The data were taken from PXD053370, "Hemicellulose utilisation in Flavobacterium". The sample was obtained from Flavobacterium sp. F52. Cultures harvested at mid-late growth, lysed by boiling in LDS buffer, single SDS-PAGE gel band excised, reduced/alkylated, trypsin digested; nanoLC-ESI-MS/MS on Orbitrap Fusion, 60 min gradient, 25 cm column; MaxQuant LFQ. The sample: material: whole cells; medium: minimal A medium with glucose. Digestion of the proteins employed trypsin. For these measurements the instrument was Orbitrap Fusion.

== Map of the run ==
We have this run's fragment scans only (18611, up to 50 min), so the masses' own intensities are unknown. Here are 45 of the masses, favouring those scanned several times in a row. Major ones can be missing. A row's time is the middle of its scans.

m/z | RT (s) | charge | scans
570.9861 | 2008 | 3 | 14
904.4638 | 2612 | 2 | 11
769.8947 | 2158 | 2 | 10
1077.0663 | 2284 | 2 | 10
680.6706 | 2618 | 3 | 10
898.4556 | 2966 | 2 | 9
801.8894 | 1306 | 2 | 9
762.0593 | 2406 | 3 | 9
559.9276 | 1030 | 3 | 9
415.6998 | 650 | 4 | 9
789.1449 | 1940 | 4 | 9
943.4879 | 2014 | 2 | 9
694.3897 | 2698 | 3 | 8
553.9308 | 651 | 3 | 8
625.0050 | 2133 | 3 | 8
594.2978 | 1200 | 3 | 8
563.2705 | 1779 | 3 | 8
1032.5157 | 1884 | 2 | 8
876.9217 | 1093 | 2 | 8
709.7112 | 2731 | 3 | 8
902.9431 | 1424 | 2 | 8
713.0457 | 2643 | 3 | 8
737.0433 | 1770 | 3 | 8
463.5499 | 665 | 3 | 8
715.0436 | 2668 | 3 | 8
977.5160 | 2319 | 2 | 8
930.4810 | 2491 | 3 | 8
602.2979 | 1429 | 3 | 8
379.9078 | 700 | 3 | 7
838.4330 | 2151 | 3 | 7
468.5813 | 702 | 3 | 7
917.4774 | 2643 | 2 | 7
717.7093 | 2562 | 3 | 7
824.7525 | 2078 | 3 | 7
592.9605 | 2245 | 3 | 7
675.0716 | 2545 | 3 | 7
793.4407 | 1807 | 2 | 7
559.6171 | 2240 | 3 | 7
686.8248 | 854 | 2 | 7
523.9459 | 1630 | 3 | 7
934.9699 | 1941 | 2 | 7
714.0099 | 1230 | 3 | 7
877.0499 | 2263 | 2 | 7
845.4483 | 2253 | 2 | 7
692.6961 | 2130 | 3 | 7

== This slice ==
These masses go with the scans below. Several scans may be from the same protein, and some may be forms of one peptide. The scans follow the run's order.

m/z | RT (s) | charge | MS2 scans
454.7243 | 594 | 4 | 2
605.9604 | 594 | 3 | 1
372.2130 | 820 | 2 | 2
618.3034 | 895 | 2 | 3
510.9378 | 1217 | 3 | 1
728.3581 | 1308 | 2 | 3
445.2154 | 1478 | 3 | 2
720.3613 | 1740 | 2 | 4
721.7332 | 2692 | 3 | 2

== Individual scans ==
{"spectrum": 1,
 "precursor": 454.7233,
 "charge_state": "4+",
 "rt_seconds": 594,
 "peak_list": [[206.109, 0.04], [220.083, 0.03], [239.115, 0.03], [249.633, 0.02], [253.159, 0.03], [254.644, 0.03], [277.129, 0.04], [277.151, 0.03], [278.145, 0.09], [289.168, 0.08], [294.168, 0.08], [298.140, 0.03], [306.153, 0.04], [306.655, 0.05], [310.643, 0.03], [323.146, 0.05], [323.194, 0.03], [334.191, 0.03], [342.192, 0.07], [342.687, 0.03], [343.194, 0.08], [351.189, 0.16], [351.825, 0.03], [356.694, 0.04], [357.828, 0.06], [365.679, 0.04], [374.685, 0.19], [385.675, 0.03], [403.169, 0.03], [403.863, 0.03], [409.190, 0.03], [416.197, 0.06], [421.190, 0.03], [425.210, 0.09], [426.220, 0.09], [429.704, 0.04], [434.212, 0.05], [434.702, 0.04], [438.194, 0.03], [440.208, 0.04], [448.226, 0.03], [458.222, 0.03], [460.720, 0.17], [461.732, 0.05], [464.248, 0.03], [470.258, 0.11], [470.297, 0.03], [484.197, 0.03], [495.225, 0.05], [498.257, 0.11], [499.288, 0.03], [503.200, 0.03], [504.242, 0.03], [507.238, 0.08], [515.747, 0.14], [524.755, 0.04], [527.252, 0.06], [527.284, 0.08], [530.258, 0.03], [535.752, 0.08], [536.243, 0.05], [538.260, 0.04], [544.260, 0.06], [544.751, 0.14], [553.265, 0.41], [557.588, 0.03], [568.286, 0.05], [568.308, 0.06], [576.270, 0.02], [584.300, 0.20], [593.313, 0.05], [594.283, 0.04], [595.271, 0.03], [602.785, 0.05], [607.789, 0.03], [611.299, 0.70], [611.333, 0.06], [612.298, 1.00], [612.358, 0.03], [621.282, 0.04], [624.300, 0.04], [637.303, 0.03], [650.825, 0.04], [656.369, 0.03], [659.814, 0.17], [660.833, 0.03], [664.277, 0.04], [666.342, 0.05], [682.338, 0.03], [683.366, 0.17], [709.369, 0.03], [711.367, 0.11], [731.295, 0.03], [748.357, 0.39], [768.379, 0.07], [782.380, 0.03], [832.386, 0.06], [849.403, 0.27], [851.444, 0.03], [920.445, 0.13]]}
Best match: RHGFGGVGQATHGQHNR, probability 0.99
Ions assigned: 289.168 is y2 | 426.220 is y3 | 611.299 is y5 | 306.153 is y5++ | 748.357 is y6 | 374.685 is y6++ | 849.403 is y7 | 425.210 is y7++ | 920.445 is y8 | 460.720 is y8++ | 524.755 is y9++ | 553.265 is y10++ | 659.814 is y13++ | 440.208 is y13+++ | 294.168 is b2 | 351.189 is b3 | 498.257 is b4 | 249.633 is b4++ | 278.145 is b5++ | 612.298 is b6 | 306.655 is b6++ | 711.367 is b7 | 768.379 is b8 | 409.190 is y3-NH3 | 832.386 is y7-NH3 | 416.197 is y7-H2O++ | 515.747 is y9-H2O++ | 544.260 is y10-H2O++ | 544.751 is y10-NH3++ | 650.825 is y13-H2O++ | 538.260 is b5-NH3 | 594.283 is b6-H2O | 595.271 is b6-NH3 | 298.140 is b6-NH3++ | 323.194 is a3 | 470.258 is a4 | 584.300 is a6 | 239.115 is TH internal | 323.146 is HGQ internal

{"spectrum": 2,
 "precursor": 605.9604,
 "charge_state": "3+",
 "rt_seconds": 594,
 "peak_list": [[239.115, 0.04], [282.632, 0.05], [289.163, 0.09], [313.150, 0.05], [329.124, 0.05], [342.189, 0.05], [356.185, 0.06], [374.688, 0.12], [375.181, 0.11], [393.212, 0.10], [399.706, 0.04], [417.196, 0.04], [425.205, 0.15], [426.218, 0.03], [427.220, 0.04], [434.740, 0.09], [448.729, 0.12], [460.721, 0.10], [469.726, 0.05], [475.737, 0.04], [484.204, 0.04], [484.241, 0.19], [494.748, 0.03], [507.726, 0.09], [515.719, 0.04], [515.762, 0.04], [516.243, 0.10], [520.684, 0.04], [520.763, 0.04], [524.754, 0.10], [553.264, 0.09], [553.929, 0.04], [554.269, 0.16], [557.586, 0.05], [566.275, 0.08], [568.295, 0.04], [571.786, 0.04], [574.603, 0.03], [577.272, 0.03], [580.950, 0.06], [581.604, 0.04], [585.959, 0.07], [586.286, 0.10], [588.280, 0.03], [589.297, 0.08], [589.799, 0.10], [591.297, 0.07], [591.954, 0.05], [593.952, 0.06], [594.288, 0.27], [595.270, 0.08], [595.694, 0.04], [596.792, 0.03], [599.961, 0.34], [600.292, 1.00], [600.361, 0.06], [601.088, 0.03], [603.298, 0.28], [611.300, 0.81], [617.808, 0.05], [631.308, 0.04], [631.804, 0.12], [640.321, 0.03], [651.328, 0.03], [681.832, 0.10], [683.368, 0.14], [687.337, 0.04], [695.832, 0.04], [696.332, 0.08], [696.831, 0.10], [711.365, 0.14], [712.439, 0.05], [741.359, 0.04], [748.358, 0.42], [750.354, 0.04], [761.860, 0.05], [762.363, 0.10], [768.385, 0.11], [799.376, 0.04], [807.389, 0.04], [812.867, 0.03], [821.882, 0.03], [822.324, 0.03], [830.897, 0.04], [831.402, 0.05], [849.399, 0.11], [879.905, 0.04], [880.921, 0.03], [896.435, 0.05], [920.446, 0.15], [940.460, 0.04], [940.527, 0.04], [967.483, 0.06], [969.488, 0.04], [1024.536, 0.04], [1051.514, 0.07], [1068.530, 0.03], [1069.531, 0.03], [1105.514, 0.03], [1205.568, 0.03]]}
Same neutral mass as scan 1, in a different charge state and at about the same time. The peaks in common include scan 1's y6, y6++, y7, y7++, y8, y8++, y9++ and y10++.
Best match: RHGFGGVGQATHGQHNR, probability 0.90
Ions assigned: 289.163 is y2 | 426.218 is y3 | 554.269 is y4 | 611.300 is y5 | 748.358 is y6 | 374.688 is y6++ | 849.399 is y7 | 425.205 is y7++ | 920.446 is y8 | 460.721 is y8++ | 524.754 is y9++ | 1105.514 is y10 | 553.264 is y10++ | 631.308 is y12++ | 761.860 is y15++ | 553.929 is y16+++ | 711.365 is b7 | 356.185 is b7++ | 768.385 is b8 | 896.435 is b9 | 448.729 is b9++ | 967.483 is b10 | 484.241 is b10++ | 1068.530 is b11 | 1205.568 is b12 | 603.298 is b12++ | 631.804 is b13++ | 695.832 is b14++ | 831.402 is y7-H2O | 516.243 is y9-NH3++ | 821.882 is y16-NH3++ | 594.288 is b6-H2O | 595.270 is b6-NH3 | 475.737 is b10-NH3++ | 1051.514 is b11-NH3 | 687.337 is b14-NH3++ | 812.867 is b16-NH3++ | 683.368 is a7 | 599.961 is prec-H2O+++ | 600.292 is prec-NH3+++ | 1069.531 is b11 iso1

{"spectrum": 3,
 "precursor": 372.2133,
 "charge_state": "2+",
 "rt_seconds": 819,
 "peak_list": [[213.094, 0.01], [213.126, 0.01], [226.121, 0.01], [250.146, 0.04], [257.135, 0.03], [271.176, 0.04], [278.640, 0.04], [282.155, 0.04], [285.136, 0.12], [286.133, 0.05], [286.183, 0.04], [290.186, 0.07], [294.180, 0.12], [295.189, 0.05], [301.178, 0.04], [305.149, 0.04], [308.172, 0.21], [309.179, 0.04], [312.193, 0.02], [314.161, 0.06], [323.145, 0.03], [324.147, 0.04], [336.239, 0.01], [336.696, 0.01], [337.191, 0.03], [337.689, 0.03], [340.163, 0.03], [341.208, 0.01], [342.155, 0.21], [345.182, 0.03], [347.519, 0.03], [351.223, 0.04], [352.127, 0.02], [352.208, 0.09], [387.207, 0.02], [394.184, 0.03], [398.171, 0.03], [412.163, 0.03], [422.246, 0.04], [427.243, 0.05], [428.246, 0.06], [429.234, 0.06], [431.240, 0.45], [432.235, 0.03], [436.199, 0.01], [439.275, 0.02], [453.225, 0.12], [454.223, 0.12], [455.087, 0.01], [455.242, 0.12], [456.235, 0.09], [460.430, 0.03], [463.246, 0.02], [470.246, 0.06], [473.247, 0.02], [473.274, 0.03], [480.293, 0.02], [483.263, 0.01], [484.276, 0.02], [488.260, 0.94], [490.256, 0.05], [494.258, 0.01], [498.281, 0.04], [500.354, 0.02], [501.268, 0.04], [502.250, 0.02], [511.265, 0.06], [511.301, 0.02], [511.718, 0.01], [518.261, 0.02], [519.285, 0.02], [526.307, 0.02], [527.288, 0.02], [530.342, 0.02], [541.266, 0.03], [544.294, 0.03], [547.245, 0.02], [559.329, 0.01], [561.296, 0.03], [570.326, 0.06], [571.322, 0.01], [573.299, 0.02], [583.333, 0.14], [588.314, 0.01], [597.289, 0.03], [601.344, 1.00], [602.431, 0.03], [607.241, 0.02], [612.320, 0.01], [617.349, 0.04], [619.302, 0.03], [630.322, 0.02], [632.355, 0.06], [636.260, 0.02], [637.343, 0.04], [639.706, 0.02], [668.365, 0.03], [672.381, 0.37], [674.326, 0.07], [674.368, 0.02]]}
Best match: AALGHFK, probability 0.98
Ions assigned: 294.180 is y2 | 431.240 is y3 | 488.260 is y4 | 601.344 is y5 | 301.178 is y5++ | 672.381 is y6 | 336.696 is y6++ | 432.235 is b5-H2O | 285.136 is HF internal | 308.172 is LGH internal | 342.155 is GHF internal | 455.242 is LGHF internal

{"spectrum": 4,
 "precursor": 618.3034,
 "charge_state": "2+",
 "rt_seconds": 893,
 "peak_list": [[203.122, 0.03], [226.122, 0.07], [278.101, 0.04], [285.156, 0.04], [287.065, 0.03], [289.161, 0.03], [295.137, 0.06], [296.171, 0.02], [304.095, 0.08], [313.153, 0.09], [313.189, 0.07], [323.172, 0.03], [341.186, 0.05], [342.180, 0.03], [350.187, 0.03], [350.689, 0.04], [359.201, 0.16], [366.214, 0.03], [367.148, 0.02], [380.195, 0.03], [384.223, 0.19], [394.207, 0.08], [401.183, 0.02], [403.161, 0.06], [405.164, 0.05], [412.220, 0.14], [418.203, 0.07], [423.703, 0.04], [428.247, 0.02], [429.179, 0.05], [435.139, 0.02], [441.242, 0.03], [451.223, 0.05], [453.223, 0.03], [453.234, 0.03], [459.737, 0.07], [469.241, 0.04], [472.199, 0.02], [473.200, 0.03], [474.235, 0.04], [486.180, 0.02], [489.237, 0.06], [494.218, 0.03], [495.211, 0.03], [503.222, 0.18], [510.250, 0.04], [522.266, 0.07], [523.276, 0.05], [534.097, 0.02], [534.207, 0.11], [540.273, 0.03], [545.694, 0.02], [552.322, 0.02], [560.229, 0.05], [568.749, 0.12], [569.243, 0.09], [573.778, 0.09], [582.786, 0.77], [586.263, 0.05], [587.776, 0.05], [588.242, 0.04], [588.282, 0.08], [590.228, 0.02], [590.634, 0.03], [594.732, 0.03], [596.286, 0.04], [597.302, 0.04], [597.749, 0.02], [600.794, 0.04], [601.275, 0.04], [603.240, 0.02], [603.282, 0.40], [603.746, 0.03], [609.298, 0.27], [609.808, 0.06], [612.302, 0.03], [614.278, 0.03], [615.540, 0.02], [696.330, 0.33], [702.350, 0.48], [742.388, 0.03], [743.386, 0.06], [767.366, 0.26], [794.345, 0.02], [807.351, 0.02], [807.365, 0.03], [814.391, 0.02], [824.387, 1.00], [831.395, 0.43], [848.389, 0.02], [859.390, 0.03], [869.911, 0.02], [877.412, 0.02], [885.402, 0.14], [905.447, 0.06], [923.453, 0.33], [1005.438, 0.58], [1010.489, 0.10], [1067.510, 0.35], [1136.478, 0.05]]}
Best match: APGSVGASSYPSR, probability 0.99
Ions assigned: 359.201 is y3 | 522.266 is y4 | 609.298 is y5 | 696.330 is y6 | 767.366 is y7 | 824.387 is y8 | 923.453 is y9 | 1010.489 is y10 | 1067.510 is y11 | 582.786 is y12++ | 226.122 is b3 | 313.153 is b4 | 412.220 is b5 | 469.241 is b6 | 540.273 is b7 | 877.412 is b10 | 342.180 is y3-NH3 | 807.365 is y8-NH3 | 905.447 is y9-H2O | 453.223 is y9-H2O++ | 573.778 is y12-H2O++ | 295.137 is b4-H2O | 394.207 is b5-H2O | 451.223 is b6-H2O | 859.390 is b10-H2O | 285.156 is a4 | 384.223 is a5 | 441.242 is a6

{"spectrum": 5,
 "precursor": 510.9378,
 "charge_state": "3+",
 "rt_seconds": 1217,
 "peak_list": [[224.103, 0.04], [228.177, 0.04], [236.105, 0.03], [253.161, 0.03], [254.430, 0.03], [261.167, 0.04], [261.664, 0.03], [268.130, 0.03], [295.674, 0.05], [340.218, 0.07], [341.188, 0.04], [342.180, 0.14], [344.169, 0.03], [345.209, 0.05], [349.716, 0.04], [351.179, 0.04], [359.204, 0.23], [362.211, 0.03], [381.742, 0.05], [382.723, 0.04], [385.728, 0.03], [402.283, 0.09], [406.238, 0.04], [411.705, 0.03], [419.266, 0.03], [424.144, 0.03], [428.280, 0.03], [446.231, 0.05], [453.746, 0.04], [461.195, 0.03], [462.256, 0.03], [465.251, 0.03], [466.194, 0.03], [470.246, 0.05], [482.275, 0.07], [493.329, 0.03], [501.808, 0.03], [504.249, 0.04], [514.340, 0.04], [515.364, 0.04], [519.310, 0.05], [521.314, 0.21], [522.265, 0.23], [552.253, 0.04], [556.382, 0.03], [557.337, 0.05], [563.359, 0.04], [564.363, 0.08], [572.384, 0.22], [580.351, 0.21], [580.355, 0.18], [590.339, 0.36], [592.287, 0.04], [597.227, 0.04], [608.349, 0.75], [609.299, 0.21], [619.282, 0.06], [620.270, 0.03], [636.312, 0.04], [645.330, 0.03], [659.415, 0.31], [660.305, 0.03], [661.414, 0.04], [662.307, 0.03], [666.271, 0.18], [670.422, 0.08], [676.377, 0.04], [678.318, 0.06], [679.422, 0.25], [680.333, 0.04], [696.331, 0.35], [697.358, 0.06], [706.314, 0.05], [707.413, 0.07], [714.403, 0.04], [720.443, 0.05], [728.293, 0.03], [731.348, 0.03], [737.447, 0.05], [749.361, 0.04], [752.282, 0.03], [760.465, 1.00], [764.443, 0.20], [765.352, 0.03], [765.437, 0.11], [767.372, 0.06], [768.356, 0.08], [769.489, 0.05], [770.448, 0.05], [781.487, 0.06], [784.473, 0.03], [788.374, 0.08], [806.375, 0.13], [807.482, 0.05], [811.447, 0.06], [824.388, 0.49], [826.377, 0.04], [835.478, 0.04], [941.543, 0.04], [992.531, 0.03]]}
Against scan 4, this peptide measures about 295.20 Da heavier. Shared peaks include scan 4's y3, y4, y5, y6, y7 and y8. Moved by the same mass: that scan's b3 to 521.314 (b5 here), b4 to 608.349 (b6 here), b5 to 707.413 (b7 here), b6 to 764.443 (b8 here), b7 to 835.478 (b9 here).
Best match: [Delta:H(2)C(2)]-LRAPGSVGASSYPSR, probability 0.75
Ions assigned: 359.204 is y3 | 522.265 is y4 | 609.299 is y5 | 696.331 is y6 | 767.372 is y7 | 824.388 is y8 | 521.314 is b5 | 261.167 is b5++ | 608.349 is b6 | 707.413 is b7 | 764.443 is b8 | 382.723 is b8++ | 835.478 is b9 | 341.188 is y3-H2O | 342.180 is y3-NH3 | 504.249 is y4-H2O | 678.318 is y6-H2O | 749.361 is y7-H2O | 806.375 is y8-H2O | 590.339 is b6-H2O | 295.674 is b6-H2O++ | 345.209 is b7-H2O++ | 992.531 is b11-NH3 | 580.355 is a6 | 679.422 is a7 | 807.482 is a9

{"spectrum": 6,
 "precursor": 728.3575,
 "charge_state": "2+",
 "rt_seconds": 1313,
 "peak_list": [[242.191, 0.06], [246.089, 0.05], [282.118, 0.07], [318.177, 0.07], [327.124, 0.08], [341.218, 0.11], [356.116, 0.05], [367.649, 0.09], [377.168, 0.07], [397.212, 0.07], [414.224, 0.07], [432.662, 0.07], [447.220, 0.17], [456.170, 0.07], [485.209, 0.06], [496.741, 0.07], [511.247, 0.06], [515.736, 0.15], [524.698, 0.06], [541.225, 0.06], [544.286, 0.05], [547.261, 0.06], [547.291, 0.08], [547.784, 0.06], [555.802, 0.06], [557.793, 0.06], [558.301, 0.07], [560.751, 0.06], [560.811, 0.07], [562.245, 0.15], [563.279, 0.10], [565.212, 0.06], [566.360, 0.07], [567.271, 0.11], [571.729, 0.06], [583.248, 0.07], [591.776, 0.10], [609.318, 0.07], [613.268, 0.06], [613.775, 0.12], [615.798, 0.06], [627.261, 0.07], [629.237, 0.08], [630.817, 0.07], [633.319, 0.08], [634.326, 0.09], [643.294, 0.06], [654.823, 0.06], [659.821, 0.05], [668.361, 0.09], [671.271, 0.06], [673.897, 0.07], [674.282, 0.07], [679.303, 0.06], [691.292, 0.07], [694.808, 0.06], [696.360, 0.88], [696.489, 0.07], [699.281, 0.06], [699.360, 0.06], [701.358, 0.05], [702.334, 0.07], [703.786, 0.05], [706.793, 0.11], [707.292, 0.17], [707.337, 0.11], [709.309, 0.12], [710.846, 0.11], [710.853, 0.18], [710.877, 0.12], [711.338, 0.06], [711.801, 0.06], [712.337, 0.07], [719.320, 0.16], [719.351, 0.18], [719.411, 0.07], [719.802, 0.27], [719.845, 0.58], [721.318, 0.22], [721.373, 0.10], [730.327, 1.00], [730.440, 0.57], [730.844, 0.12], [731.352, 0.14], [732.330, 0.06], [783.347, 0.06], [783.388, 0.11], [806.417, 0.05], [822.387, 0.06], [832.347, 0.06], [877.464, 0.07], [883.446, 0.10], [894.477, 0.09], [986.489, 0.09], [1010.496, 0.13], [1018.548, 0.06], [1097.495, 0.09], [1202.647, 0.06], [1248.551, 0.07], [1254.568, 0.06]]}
Best match: KIGM[Oxidation]TSIFDENGK, probability 0.99
Ions assigned: 318.177 is y3 | 447.220 is y4 | 562.245 is y5 | 709.309 is y6 | 822.387 is y7 | 1010.496 is y9 | 242.191 is b2 | 547.291 is b5 | 634.326 is b6 | 894.477 is b8 | 691.292 is y6-H2O | 877.464 is b8-NH3 | 496.741 is b9-NH3++ | 696.360 is prec-CH4SO++ | 719.351 is prec-H2O++ | 719.845 is prec-NH3++

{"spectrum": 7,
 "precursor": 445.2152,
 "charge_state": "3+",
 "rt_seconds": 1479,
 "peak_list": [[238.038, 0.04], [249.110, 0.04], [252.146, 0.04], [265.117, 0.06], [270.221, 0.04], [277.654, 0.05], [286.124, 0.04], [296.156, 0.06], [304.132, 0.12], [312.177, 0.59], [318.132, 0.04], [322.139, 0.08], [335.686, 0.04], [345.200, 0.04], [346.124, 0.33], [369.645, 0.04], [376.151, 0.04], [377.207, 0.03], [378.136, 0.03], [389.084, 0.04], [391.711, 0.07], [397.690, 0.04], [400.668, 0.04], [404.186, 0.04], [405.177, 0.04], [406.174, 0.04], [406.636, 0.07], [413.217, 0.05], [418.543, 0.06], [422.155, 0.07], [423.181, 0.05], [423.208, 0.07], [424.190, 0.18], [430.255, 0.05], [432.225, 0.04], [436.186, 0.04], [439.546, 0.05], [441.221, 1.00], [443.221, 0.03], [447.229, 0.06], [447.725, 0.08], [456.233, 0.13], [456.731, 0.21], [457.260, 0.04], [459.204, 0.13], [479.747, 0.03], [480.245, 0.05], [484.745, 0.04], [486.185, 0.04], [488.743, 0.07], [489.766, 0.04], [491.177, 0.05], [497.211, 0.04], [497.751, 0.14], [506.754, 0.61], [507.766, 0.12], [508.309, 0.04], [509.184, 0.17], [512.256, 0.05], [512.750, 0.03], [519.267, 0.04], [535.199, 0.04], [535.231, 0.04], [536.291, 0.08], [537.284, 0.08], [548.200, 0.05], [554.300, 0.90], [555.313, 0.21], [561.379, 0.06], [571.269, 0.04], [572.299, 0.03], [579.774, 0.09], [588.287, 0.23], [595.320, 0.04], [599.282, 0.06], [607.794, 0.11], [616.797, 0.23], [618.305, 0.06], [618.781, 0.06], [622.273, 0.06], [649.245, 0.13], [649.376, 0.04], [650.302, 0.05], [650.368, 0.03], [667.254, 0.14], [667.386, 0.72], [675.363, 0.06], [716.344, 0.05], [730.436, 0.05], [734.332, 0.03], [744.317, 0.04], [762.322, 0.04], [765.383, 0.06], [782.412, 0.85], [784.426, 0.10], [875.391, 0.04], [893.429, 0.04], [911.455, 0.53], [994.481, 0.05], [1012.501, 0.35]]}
Best match: TGYTEDLLEHR, probability 0.99
Ions assigned: 312.177 is y2 | 441.221 is y3 | 554.300 is y4 | 277.654 is y4++ | 667.386 is y5 | 782.412 is y6 | 391.711 is y6++ | 911.455 is y7 | 456.233 is y7++ | 1012.501 is y8 | 506.754 is y8++ | 588.287 is y9++ | 616.797 is y10++ | 322.139 is b3 | 423.181 is b4 | 667.254 is b6 | 893.429 is b8 | 423.208 is y3-H2O | 424.190 is y3-NH3 | 536.291 is y4-H2O | 649.376 is y5-H2O | 765.383 is y6-NH3 | 447.229 is y7-H2O++ | 497.751 is y8-H2O++ | 579.774 is y9-NH3++ | 607.794 is y10-H2O++ | 304.132 is b3-H2O | 405.177 is b4-H2O | 649.245 is b6-H2O | 762.322 is b7-H2O | 439.546 is prec-NH3+++ | 265.117 is YT internal | 346.124 is TED internal | 459.204 is TEDL internal | 509.184 is YTED internal

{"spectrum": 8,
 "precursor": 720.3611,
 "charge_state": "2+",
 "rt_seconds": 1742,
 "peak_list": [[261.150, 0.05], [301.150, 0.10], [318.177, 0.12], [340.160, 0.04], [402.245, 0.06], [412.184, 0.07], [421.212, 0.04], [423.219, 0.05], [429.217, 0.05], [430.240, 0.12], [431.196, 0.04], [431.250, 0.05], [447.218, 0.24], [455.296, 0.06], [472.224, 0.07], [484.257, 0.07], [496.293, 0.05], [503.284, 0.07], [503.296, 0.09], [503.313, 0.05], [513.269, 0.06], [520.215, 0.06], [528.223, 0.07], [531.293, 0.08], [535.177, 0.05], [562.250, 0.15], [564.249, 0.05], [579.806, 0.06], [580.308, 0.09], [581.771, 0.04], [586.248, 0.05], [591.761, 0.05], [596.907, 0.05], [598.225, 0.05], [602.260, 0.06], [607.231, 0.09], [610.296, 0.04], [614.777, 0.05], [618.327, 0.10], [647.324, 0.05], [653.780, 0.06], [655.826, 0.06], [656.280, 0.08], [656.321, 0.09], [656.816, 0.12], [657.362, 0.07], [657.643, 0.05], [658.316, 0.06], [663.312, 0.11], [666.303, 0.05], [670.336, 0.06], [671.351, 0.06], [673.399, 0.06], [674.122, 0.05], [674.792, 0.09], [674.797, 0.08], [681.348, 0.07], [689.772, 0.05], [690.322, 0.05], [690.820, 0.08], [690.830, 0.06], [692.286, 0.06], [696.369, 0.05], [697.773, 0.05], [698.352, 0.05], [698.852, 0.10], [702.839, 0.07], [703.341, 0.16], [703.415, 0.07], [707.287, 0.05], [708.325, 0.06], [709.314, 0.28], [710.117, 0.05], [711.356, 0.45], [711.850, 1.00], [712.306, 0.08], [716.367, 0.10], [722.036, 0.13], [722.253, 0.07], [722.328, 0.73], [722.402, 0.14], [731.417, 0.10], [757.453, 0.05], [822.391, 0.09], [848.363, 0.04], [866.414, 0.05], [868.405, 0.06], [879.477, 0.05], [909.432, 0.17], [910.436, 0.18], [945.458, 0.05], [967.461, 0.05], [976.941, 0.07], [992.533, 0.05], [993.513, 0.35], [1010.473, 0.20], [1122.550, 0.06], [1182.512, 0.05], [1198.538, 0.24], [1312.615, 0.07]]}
Against scan 6, the neutral mass is about 15.99 Da lighter. The peaks in common include that scan's y3, y4, y5, y6, y7 and y9. Moved by the same mass: scan 6's b5 to 531.293, b6 to 618.327.
Best match: KIGMTSIFDENGK, probability 0.99
Ions assigned: 318.177 is y3 | 447.218 is y4 | 562.250 is y5 | 709.314 is y6 | 822.391 is y7 | 909.432 is y8 | 1010.473 is y9 | 1198.538 is y11 | 656.321 is y12++ | 430.240 is b4 | 531.293 is b5 | 618.327 is b6 | 731.417 is b7 | 993.513 is b9 | 1122.550 is b10 | 647.324 is b12++ | 301.150 is y3-NH3 | 429.217 is y4-H2O | 692.286 is y6-NH3 | 610.296 is b11-NH3++ | 703.415 is a7 | 711.356 is prec-H2O++ | 711.850 is prec-NH3++ | 910.436 is y8 iso1

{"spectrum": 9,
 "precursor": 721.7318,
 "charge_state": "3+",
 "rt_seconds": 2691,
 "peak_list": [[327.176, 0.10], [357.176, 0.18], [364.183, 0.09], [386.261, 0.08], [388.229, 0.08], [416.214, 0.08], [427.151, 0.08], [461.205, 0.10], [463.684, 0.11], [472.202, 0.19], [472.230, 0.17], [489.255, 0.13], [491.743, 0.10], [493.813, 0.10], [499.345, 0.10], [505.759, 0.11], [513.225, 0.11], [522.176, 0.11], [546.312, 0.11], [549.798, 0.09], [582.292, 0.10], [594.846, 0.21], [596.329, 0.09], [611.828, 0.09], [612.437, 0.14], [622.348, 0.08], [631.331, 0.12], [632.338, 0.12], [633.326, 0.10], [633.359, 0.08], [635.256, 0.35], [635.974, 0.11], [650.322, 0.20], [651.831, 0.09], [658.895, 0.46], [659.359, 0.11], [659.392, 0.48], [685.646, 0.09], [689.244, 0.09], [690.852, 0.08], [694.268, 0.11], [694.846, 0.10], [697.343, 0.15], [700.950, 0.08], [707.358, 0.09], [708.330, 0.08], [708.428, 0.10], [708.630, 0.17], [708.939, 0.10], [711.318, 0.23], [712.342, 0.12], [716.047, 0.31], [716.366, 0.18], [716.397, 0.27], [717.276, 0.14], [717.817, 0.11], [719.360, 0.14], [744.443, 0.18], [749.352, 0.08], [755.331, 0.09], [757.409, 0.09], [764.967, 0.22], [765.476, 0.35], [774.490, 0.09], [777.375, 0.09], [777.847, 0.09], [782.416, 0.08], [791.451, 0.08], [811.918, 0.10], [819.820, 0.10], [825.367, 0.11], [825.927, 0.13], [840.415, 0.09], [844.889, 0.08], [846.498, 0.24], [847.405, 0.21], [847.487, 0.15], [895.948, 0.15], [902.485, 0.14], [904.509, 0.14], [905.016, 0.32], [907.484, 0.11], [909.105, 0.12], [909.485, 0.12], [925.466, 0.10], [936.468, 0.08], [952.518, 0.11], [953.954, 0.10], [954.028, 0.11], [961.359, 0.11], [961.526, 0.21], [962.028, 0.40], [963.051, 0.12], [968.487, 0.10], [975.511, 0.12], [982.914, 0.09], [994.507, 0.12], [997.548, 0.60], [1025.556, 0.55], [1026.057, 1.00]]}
Best match: LGADDYLVKPFSIEELLLK, probability 0.50 or LGADDYLVKPFSIEELILK, probability 0.50
Ions assigned, taking the likeliest candidate: 744.443 is y6 | 546.312 is y9++ | 594.846 is y10++ | 658.895 is y11++ | 708.428 is y12++ | 764.967 is y13++ | 846.498 is y14++ | 961.526 is y16++ | 1025.556 is y18++ | 357.176 is b4 | 472.202 is b5 | 635.256 is b6 | 847.405 is b8 | 975.511 is b9 | 895.948 is b16++ | 952.518 is b17++ | 716.047 is prec-NH3+++ | 659.392 is y11++ iso1 | 962.028 is y16++ iso1 | 1026.057 is y18++ iso1

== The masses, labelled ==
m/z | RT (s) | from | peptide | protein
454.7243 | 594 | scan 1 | RHGFGGVGQATHGQHNR | rplC
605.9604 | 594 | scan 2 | RHGFGGVGQATHGQHNR | rplC
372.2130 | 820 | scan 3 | AALGHFK | rplC
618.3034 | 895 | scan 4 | APGSVGASSYPSR | rplC
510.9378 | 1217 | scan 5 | [Delta:H(2)C(2)]-LRAPGSVGASSYPSR (uncertain) | rplC, if the peptide is right
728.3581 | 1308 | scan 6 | KIGM[Oxidation]TSIFDENGK | rplC
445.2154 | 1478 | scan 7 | TGYTEDLLEHR | -
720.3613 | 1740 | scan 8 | KIGMTSIFDENGK | rplC
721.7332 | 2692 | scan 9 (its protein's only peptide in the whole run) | LGADDYLVKPFSIEELLLK (I or L uncertain) | Alkaline phosphatase synthesis transcriptional regulatory protein PhoP (A0AAC9D323) (rests on one peptide)

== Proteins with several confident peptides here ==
- Scans 1, 2, 3, 4, 6 and 8: 4 peptides of Large ribosomal subunit protein uL3 (rplC, A0AAC9D4B3, Flavobacterium anhuiense). These scans cover residues 8-20, 63-69, 123-139 and 142-154 of its 205 residues. Scan 5 may belong here too.